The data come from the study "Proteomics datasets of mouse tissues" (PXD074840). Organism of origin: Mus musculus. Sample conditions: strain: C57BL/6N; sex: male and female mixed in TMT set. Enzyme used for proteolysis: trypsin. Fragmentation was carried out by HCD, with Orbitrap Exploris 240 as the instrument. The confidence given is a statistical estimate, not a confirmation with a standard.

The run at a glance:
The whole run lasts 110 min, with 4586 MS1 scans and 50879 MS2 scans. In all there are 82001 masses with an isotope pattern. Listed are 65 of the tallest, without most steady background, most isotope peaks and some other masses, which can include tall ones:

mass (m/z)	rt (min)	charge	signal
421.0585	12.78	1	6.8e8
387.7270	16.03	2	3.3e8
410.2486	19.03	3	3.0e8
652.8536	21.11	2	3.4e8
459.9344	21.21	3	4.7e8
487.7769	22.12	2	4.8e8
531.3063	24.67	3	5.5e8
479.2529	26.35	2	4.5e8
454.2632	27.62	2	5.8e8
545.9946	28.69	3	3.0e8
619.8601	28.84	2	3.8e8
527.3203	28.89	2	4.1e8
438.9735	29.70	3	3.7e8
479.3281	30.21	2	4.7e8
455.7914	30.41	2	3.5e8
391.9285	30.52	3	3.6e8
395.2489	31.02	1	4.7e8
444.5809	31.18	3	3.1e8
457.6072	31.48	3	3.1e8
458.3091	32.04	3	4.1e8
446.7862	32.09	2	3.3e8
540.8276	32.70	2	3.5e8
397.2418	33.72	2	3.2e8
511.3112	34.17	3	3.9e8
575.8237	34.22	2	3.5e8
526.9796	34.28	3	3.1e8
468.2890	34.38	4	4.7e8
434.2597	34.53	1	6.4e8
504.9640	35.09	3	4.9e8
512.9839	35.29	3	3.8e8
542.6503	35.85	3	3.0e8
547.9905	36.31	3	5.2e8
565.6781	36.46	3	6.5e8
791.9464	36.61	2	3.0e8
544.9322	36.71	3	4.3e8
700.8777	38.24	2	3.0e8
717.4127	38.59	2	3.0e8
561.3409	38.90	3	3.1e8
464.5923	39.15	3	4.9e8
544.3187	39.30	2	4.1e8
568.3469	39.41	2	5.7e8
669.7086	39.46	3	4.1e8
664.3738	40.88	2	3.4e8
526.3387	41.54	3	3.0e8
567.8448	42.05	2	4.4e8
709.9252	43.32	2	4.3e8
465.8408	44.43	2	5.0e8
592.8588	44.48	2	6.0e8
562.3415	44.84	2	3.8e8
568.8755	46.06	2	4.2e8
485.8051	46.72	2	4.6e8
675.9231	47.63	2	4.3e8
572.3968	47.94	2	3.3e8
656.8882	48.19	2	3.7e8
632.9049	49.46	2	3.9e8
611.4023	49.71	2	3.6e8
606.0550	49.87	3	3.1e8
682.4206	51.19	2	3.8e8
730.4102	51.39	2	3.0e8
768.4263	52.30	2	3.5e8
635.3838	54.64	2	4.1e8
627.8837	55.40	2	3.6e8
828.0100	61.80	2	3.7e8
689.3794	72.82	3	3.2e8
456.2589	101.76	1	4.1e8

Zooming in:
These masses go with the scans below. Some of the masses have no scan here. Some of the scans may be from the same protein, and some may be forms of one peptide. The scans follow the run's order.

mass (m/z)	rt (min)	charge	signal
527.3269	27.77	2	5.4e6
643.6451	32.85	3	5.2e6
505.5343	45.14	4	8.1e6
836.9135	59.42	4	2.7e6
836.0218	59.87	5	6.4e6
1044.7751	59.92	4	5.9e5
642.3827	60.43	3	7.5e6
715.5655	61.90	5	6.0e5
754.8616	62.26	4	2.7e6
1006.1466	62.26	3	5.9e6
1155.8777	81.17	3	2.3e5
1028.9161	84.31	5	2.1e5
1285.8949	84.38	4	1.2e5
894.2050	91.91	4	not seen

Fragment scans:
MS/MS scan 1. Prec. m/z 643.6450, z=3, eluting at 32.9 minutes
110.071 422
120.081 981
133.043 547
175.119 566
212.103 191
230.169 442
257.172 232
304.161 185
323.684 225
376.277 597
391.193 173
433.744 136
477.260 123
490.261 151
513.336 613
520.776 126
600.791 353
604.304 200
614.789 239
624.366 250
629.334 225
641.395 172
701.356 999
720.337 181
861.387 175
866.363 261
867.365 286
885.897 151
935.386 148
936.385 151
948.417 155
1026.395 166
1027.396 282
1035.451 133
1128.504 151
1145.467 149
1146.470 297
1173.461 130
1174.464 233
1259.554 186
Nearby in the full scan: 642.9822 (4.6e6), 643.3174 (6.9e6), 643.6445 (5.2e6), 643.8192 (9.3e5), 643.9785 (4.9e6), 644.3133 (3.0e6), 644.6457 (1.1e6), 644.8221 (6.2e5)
Annotation: [(701.356, "y6"), (120.081, "imm. F"), (175.119, "y1"), (133.043, "imm. C(cam)"), (230.169, "intact tag"), (614.789, "b8²⁺"), (323.684, "b3²⁺"), (604.304, "y5"), (212.103, "internal PN"), (304.161, "y2"), (720.337, "b10²⁺"), (861.387, "y7"), (391.193, "y3"), (948.417, "y8"), (490.261, "y4"), (1035.451, "y9")]
First choice: (tmt)-RMEFTSSC(cam)PNVSER
Reliability: firm
Runners-up: none close
From: Beta-crystallin A1 (Cryba1, P02525)

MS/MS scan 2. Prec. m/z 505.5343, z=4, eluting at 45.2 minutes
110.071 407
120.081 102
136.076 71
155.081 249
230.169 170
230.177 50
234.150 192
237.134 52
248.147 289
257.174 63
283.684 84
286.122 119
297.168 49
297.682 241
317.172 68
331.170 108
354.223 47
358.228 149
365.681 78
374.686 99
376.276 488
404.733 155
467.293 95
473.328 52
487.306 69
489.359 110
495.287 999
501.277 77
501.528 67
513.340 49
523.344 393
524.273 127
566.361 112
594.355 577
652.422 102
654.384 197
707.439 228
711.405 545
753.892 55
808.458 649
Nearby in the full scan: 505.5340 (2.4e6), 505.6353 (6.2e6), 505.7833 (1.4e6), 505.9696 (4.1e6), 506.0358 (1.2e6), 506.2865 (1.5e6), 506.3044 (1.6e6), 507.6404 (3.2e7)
Annotation: [(376.276, "y1"), (110.071, "imm. H"), (230.169, "intact tag"), (120.081, "imm. F"), (501.277, "parent-NH3⁴⁺"), (501.528, "parent-NH3⁴⁺ iso1"), (257.174, "y2²⁺"), (753.892, "b11²⁺"), (513.340, "y2")]
First choice: (tmt)-LMSFRPIC(cam)SANHK(tmt)
Reliability: tentative
Runners-up: none close
From: Beta-crystallin A1 (Cryba1, P02525), if the peptide is right
Probably mixed in: (tmt)-QHVIPGMFK(tmt)/3 at m/z 505.64, with b2 495.287, y2 523.344, b3 594.355, y3 654.384, b4 707.439, y4 711.405, y5 808.458

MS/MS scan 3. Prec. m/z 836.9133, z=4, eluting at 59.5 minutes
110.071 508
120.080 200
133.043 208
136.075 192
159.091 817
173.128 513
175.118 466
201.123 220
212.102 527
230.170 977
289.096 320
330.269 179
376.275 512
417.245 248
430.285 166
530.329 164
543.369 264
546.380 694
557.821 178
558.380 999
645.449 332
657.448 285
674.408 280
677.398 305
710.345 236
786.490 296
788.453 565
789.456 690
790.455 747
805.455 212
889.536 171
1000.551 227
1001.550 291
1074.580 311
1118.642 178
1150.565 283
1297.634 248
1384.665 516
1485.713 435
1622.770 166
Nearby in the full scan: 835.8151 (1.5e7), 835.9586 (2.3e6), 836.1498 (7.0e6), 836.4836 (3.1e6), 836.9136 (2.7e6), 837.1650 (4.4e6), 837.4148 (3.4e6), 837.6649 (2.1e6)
Annotation: [(558.380, "b3"), (230.170, "intact tag"), (159.091, "imm. W"), (1384.665, "y11"), (173.128, "a2"), (110.071, "imm. H"), (175.118, "y1"), (1485.713, "y12"), (289.096, "internal C(cam)GA"), (1074.580, "b8"), (677.398, "y5"), (786.490, "b5"), (657.448, "b4"), (1150.565, "y9"), (1297.634, "y10"), (417.245, "y3"), (201.123, "b2"), (805.455, "y6"), (133.043, "imm. C(cam)"), (120.080, "imm. F"), (136.075, "imm. Y"), (1622.770, "y13"), (530.329, "y4")]
First choice: SLK(tmt)VEC(cam)GAWIGYEHTSFC(cam)GQQFILER
Reliability: firm
Runners-up: none close
From: Beta-crystallin A1 (Cryba1, P02525)

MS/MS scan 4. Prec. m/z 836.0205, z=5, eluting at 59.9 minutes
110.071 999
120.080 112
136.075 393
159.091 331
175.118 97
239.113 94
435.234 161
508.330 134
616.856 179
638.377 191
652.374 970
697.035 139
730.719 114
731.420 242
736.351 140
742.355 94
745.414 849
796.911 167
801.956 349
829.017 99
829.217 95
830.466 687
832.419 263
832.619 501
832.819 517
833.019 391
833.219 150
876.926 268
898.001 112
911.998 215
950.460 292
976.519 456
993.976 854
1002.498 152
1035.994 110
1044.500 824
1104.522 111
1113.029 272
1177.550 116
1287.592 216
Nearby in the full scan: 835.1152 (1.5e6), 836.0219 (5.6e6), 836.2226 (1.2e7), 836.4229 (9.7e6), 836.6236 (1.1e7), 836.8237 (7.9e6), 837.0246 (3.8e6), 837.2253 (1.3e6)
Annotation: [(110.071, "imm. H"), (652.374, "b8²⁺"), (993.976, "y16²⁺"), (745.414, "b9²⁺"), (1044.500, "y17²⁺"), (830.466, "b11²⁺"), (832.819, "parent-NH3⁵⁺ iso1"), (832.619, "parent-NH3⁵⁺"), (976.519, "b13²⁺"), (136.075, "imm. Y"), (833.019, "parent-NH3⁵⁺ iso2"), (801.956, "b10²⁺"), (159.091, "imm. W"), (950.460, "y15²⁺"), (1113.029, "y18²⁺"), (876.926, "y14²⁺"), (832.419, "parent-H2O⁵⁺"), (1287.592, "y21²⁺"), (911.998, "b12²⁺"), (616.856, "b7²⁺"), (796.911, "y13²⁺"), (435.234, "y3"), (1002.498, "y8-NH3"), (833.219, "parent-NH3⁵⁺ iso3"), (697.035, "b14³⁺"), (508.330, "b5²⁺"), (1177.550, "y19²⁺"), (730.719, "b15³⁺"), (120.080, "imm. F"), (1104.522, "y18-NH3²⁺"), (1035.994, "y17-NH3²⁺"), (175.118, "y1"), (742.355, "y18³⁺"), (239.113, "internal HT")]
First choice: (tmt)-SLK(tmt)VEC(cam)GAWIGYEHTSFC(cam)GQQFILERGEYPR
Reliability: firm
Runners-up: none close
From: Beta-crystallin A1 (Cryba1, P02525)

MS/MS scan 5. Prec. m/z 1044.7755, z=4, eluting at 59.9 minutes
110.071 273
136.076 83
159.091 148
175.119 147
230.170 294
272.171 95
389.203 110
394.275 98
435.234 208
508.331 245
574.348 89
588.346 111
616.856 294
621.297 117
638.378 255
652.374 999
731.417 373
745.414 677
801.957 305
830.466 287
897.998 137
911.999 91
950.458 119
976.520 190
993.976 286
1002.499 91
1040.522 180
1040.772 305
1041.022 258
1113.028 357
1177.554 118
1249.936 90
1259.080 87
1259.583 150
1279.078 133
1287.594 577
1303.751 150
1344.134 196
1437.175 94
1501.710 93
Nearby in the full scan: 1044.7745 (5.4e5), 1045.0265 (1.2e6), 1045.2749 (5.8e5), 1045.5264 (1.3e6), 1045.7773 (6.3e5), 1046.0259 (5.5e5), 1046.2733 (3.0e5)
The same neutral mass as scan 4, in a different charge state and at about the same time. The peaks in common include scan 4's b13²⁺, y1, y3, y15²⁺, y16²⁺, y18²⁺, y19²⁺ and y21²⁺.
Annotation: [(652.374, "b8²⁺"), (745.414, "b9²⁺"), (1287.594, "y21²⁺"), (1113.028, "y18²⁺"), (801.957, "b10²⁺"), (1040.772, "parent-NH3⁴⁺ iso1"), (230.170, "intact tag"), (616.856, "b7²⁺"), (830.466, "b11²⁺"), (993.976, "y16²⁺"), (110.071, "imm. H"), (1041.022, "parent-NH3⁴⁺ iso2"), (508.331, "b5²⁺"), (435.234, "y3"), (1344.134, "y22²⁺"), (976.520, "b13²⁺"), (1040.522, "parent-NH3⁴⁺"), (1259.583, "y20²⁺ iso1"), (1303.751, "b8"), (159.091, "imm. W"), (175.119, "y1"), (1279.078, "y21-NH3²⁺"), (950.458, "y15²⁺"), (1177.554, "y19²⁺"), (621.297, "y5"), (588.346, "b6²⁺"), (389.203, "y6²⁺"), (394.275, "b3²⁺"), (272.171, "y2"), (1437.175, "y23²⁺"), (911.999, "b12²⁺"), (1002.499, "y8-NH3"), (1259.080, "y20²⁺"), (136.076, "imm. Y")]
First choice: (tmt)-SLK(tmt)VEC(cam)GAWIGYEHTSFC(cam)GQQFILERGEYPR
Reliability: firm
Runners-up: none close
From: Beta-crystallin A1 (Cryba1, P02525)

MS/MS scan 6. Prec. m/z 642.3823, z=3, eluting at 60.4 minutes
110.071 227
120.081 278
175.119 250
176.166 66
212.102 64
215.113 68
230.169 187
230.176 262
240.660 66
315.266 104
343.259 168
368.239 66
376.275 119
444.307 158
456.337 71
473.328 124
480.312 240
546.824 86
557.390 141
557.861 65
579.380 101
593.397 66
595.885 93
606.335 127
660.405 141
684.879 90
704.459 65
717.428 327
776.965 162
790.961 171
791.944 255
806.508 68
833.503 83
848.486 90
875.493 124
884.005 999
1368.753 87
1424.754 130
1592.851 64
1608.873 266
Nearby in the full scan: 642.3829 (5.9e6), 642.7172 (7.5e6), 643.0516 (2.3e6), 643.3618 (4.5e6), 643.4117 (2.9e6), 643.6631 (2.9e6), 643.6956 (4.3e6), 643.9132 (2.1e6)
Annotation: [(717.428, "b8²⁺"), (120.081, "imm. F"), (791.944, "y11²⁺"), (175.119, "y1"), (230.169, "intact tag"), (790.961, "b9²⁺"), (343.259, "b1"), (444.307, "b2"), (557.390, "b3"), (660.405, "b7²⁺"), (606.335, "y5"), (315.266, "a1"), (595.885, "b6²⁺"), (684.879, "y9²⁺"), (1368.753, "y9"), (546.824, "y7²⁺"), (833.503, "b5"), (215.113, "y2-NH3"), (704.459, "b4")]
First choice: (tmt)-ITIFEK(tmt)ENFIGR
Reliability: firm
Runners-up: none close
From: Beta-crystallin A1 (Cryba1, P02525)

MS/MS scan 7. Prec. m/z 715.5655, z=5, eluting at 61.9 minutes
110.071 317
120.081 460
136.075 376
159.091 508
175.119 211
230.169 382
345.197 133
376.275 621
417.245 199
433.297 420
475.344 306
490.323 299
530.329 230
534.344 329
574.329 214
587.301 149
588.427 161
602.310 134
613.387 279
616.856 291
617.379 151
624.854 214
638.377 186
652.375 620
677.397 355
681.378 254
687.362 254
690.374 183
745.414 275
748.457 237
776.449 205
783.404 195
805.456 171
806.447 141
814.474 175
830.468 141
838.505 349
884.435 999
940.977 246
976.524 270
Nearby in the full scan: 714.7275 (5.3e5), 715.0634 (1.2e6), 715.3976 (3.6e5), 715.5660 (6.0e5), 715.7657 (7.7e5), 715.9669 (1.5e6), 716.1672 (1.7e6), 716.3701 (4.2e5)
Compared with scan 3, the neutral mass is about 229.17 Da heavier. Recurring here: that scan's y1, y3, y4, y5 and y6.
Annotation: [(652.375, "b8²⁺"), (159.091, "imm. W"), (120.081, "imm. F"), (230.169, "intact tag"), (136.075, "imm. Y"), (677.397, "y5"), (110.071, "imm. H"), (616.856, "b7²⁺"), (745.414, "b9²⁺"), (976.524, "b13²⁺"), (530.329, "y4"), (175.119, "y1"), (417.245, "y3"), (805.456, "y6"), (830.468, "b11²⁺")]
First choice: (tmt)-SLK(tmt)VEC(cam)GAWIGYEHTSFC(cam)GQQFILER
Reliability: good
Runners-up: none close
From: Beta-crystallin A1 (Cryba1, P02525)

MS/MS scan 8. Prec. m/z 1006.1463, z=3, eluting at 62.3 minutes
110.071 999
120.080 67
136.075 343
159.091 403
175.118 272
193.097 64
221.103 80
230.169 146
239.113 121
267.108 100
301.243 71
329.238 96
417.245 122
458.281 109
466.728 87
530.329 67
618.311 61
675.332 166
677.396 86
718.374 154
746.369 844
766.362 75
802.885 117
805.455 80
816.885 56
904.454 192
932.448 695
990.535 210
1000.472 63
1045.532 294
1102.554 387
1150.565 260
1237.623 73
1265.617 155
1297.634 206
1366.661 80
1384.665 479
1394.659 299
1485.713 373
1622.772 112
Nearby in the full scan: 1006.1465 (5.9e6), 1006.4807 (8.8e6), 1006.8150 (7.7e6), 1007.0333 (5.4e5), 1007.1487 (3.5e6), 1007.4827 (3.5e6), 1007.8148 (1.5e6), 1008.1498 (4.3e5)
Relative to scan 3, the neutral mass is about 328.21 Da lighter. Recurring here: scan 3's y4, y5, y6, y9, y10, y11, y12 and y13. Moved by the same mass: scan 3's b4 to 329.238 (b1 here), b5 to 458.281 (b2 here), b8 to 746.369 (b5 here).
Annotation: [(110.071, "imm. H"), (746.369, "b5"), (932.448, "b6"), (1384.665, "y11"), (159.091, "imm. W"), (1102.554, "b8"), (1485.713, "y12"), (136.075, "imm. Y"), (1394.659, "b10"), (1045.532, "b7"), (175.118, "y1"), (1150.565, "y9"), (990.535, "y8"), (1297.634, "y10"), (904.454, "a6"), (675.332, "b4"), (1265.617, "b9"), (718.374, "a5"), (230.169, "intact tag"), (417.245, "y3"), (239.113, "internal HT"), (802.885, "y13-H2O²⁺"), (1622.772, "y13"), (458.281, "b2"), (267.108, "internal EH"), (329.238, "b1"), (677.396, "y5"), (1366.661, "y11-H2O"), (805.455, "y6"), (221.103, "internal HT-H2O"), (766.362, "b11²⁺"), (1237.623, "a9"), (301.243, "a1"), (120.080, "imm. F"), (530.329, "y4"), (1000.472, "parent-NH3³⁺"), (618.311, "b3"), (816.885, "b12²⁺")]
First choice: (tmt)-VEC(cam)GAWIGYEHTSFC(cam)GQQFILER
Reliability: firm
Runners-up: none close
From: Beta-crystallin A1 (Cryba1, P02525)

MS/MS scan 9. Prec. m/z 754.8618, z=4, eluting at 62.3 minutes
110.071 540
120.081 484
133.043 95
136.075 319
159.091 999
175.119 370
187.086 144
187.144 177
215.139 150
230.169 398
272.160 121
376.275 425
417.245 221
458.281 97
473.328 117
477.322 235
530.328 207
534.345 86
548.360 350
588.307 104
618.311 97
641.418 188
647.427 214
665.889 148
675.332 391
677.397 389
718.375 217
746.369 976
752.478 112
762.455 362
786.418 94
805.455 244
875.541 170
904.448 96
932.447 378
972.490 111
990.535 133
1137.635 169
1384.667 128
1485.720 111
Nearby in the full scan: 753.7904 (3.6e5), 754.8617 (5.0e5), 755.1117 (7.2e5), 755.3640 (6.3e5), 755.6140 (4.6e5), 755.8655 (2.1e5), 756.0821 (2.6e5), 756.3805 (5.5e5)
Same neutral mass as scan 8, in a different charge state and at about the same time. Recurring here: scan 8's y1, y3, y4, y5, y6, y8, y11 and y12.
Annotation: [(159.091, "imm. W"), (746.369, "b5"), (110.071, "imm. H"), (120.081, "imm. F"), (230.169, "intact tag"), (675.332, "b4"), (677.397, "y5"), (932.447, "b6"), (175.119, "y1"), (136.075, "imm. Y"), (805.455, "y6"), (417.245, "y3"), (718.375, "a5"), (530.328, "y4"), (990.535, "y8"), (1384.667, "y11"), (1485.720, "y12"), (618.311, "b3"), (458.281, "b2"), (904.448, "a6"), (133.043, "imm. C(cam)")]
First choice: (tmt)-VEC(cam)GAWIGYEHTSFC(cam)GQQFILER
Reliability: firm
Runners-up: none close
From: Beta-crystallin A1 (Cryba1, P02525)

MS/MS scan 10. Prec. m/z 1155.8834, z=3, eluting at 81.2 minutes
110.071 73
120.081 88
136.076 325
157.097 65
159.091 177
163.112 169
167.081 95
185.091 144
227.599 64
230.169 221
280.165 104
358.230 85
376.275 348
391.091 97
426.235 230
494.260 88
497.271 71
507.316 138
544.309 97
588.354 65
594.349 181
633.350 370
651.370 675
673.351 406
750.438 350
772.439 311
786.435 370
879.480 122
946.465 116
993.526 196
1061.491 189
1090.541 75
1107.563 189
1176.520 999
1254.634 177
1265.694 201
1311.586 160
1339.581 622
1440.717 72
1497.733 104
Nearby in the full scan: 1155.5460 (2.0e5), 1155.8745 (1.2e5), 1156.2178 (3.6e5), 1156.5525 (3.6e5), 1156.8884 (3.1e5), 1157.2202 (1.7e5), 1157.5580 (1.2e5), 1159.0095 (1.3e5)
Annotation: [(1176.520, "b7"), (651.370, "y4"), (1339.581, "b8"), (673.351, "b3"), (786.435, "b4"), (750.438, "y5"), (376.275, "y1"), (136.076, "imm. Y"), (426.235, "internal PSLQ"), (230.169, "intact tag"), (993.526, "y7"), (1061.491, "b6"), (1107.563, "y8"), (594.349, "y3"), (1254.634, "y9"), (159.091, "imm. W"), (1311.586, "a8"), (185.091, "internal PS"), (507.316, "y2"), (879.480, "y6"), (946.465, "b5"), (1497.733, "y11"), (391.091, "internal C(cam)DD"), (544.309, "b2"), (167.081, "internal PS-H2O"), (120.081, "imm. F"), (358.230, "b1"), (1090.541, "y8-NH3"), (1440.717, "y10"), (497.271, "internal PSLQA"), (157.097, "internal VG")]
First choice: (tmt)-QWEIC(cam)DDYPSLQAMGWFNNEVGSMK(tmt) with an M+2 precursor
Reliability: firm
Runners-up: none close
From: Beta-crystallin A1 (Cryba1, P02525)

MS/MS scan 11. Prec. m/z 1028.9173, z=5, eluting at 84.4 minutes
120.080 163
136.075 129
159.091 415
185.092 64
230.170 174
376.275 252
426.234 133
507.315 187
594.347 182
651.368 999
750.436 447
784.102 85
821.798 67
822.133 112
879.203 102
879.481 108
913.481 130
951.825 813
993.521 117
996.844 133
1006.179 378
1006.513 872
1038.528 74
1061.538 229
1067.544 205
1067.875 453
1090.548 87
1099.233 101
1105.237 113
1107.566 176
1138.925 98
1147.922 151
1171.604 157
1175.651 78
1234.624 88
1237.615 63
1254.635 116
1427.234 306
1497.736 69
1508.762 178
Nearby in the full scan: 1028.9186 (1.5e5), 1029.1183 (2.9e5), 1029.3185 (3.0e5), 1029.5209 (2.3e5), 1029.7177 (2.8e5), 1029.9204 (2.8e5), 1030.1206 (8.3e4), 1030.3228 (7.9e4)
Annotation: [(651.368, "y4"), (1006.513, "b20³⁺ iso1"), (951.825, "b19³⁺"), (1067.875, "b22³⁺ iso1"), (750.436, "y5"), (159.091, "imm. W"), (1006.179, "b20³⁺"), (1427.234, "b19²⁺"), (376.275, "y1"), (1067.544, "b22³⁺"), (507.315, "y2"), (594.347, "y3"), (1508.762, "b20²⁺"), (1107.566, "y8"), (230.170, "intact tag"), (120.080, "imm. F"), (1171.604, "b25³⁺"), (1147.922, "b24³⁺"), (426.234, "internal PSLQ"), (913.481, "b18³⁺"), (136.075, "imm. Y"), (993.521, "y7"), (1254.635, "y9"), (1105.237, "b23³⁺"), (822.133, "b16³⁺ iso1"), (879.481, "y6"), (1090.548, "y8-NH3"), (784.102, "b15³⁺"), (1175.651, "b15²⁺"), (1038.528, "b21³⁺"), (1497.736, "y11"), (821.798, "b16³⁺"), (185.092, "internal PS"), (1237.615, "y9-NH3")]
First choice: (tmt)-ITIFEK(tmt)ENFIGRQWEIC(cam)DDYPSLQAMGWFNNEVGSMK(tmt)
Reliability: firm
Runners-up: none close
From: Beta-crystallin A1 (Cryba1, P02525)

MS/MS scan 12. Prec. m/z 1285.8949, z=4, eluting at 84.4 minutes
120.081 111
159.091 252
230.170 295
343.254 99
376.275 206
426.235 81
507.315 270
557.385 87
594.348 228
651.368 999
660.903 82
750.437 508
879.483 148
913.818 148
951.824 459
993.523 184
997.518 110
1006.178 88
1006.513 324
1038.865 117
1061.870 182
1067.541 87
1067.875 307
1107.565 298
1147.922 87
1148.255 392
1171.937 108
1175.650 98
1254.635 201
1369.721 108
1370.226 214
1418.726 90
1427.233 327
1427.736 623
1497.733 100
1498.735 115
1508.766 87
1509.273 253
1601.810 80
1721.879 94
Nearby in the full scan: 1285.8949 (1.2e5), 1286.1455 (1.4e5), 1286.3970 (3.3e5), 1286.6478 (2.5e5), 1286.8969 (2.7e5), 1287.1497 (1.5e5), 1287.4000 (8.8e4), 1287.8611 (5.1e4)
The same neutral mass as scan 11, in a different charge state and at about the same time. Shared peaks include scan 11's y3, y4, y5, y6, y7, y8, y9 and y11.
Annotation: [(651.368, "y4"), (1427.736, "b19²⁺ iso1"), (750.437, "y5"), (951.824, "b19³⁺"), (1427.233, "b19²⁺"), (1067.875, "b22³⁺ iso1"), (1107.565, "y8"), (230.170, "intact tag"), (507.315, "y2"), (1509.273, "b20²⁺ iso1"), (159.091, "imm. W"), (594.348, "y3"), (1370.226, "b18²⁺ iso1"), (376.275, "y1"), (1254.635, "y9"), (993.523, "y7"), (879.483, "y6"), (1498.735, "y11 iso1"), (120.081, "imm. F"), (1369.721, "b18²⁺"), (1497.733, "y11"), (343.254, "b1"), (1175.650, "b15²⁺"), (1418.726, "b19-NH3²⁺"), (1006.178, "b20³⁺"), (557.385, "b3"), (1067.541, "b22³⁺"), (1508.766, "b20²⁺"), (1147.922, "b24³⁺"), (426.235, "internal PSLQ")]
First choice: (tmt)-ITIFEK(tmt)ENFIGRQWEIC(cam)DDYPSLQAMGWFNNEVGSMK(tmt)
Reliability: firm
Runners-up: none close
From: Beta-crystallin A1 (Cryba1, P02525)

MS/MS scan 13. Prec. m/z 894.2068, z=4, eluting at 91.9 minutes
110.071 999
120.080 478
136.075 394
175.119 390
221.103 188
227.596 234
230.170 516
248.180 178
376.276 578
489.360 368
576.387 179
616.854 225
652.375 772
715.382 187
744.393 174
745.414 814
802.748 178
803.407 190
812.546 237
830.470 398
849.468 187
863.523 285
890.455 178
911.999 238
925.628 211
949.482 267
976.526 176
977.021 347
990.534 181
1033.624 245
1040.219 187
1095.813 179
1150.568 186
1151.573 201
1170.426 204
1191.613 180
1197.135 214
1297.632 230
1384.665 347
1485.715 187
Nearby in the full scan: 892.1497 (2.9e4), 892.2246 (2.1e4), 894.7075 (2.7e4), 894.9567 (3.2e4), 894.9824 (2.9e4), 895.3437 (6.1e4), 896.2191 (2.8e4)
Same neutral mass as scan 7, in a different charge state, but 30 min later. Recurring here: scan 7's b7²⁺, b8²⁺, b9²⁺, b11²⁺, b13²⁺ and y1.
Annotation: [(110.071, "imm. H"), (745.414, "b9²⁺"), (652.375, "b8²⁺"), (230.170, "intact tag"), (120.080, "imm. F"), (830.470, "b11²⁺"), (136.075, "imm. Y"), (175.119, "y1"), (1384.665, "y11"), (977.021, "b13²⁺ iso1"), (911.999, "b12²⁺"), (1297.632, "y10"), (616.854, "b7²⁺"), (1151.573, "y9 iso1"), (1485.715, "y12"), (1150.568, "y9"), (990.534, "y8"), (976.526, "b13²⁺")]
First choice: (tmt)-SLK(tmt)VEC(cam)GAWIGYEHTSFC(cam)GQQFILER
Reliability: good
Runners-up: none close
From: Beta-crystallin A1 (Cryba1, P02525)

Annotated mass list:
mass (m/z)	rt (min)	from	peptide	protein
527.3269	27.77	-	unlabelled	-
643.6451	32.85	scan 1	(tmt)-RMEFTSSC(cam)PNVSER	Cryba1
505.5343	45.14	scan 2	(tmt)-LMSFRPIC(cam)SANHK(tmt) (uncertain)	Cryba1, if the peptide is right
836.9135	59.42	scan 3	SLK(tmt)VEC(cam)GAWIGYEHTSFC(cam)GQQFILER	Cryba1
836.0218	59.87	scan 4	(tmt)-SLK(tmt)VEC(cam)GAWIGYEHTSFC(cam)GQQFILERGEYPR	Cryba1
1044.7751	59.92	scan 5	(tmt)-SLK(tmt)VEC(cam)GAWIGYEHTSFC(cam)GQQFILERGEYPR	Cryba1
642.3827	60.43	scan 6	(tmt)-ITIFEK(tmt)ENFIGR	Cryba1
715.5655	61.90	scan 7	(tmt)-SLK(tmt)VEC(cam)GAWIGYEHTSFC(cam)GQQFILER	Cryba1
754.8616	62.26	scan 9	(tmt)-VEC(cam)GAWIGYEHTSFC(cam)GQQFILER	Cryba1
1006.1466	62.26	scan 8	(tmt)-VEC(cam)GAWIGYEHTSFC(cam)GQQFILER	Cryba1
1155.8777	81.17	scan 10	(tmt)-QWEIC(cam)DDYPSLQAMGWFNNEVGSMK(tmt) with an M+2 precursor	Cryba1
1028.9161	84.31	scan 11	(tmt)-ITIFEK(tmt)ENFIGRQWEIC(cam)DDYPSLQAMGWFNNEVGSMK(tmt)	Cryba1
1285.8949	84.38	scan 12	(tmt)-ITIFEK(tmt)ENFIGRQWEIC(cam)DDYPSLQAMGWFNNEVGSMK(tmt)	Cryba1
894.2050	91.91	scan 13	(tmt)-SLK(tmt)VEC(cam)GAWIGYEHTSFC(cam)GQQFILER	Cryba1

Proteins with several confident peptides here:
- Scans 1, 3, 4, 5, 6, 7, 8, 9, 10, 11, 12 and 13: 7 peptides of Beta-crystallin A1 (Cryba1, P02525). These scans cover residues 28-41, 48-78 and 109-145 of its 198 residues. Scan 2 may belong here too.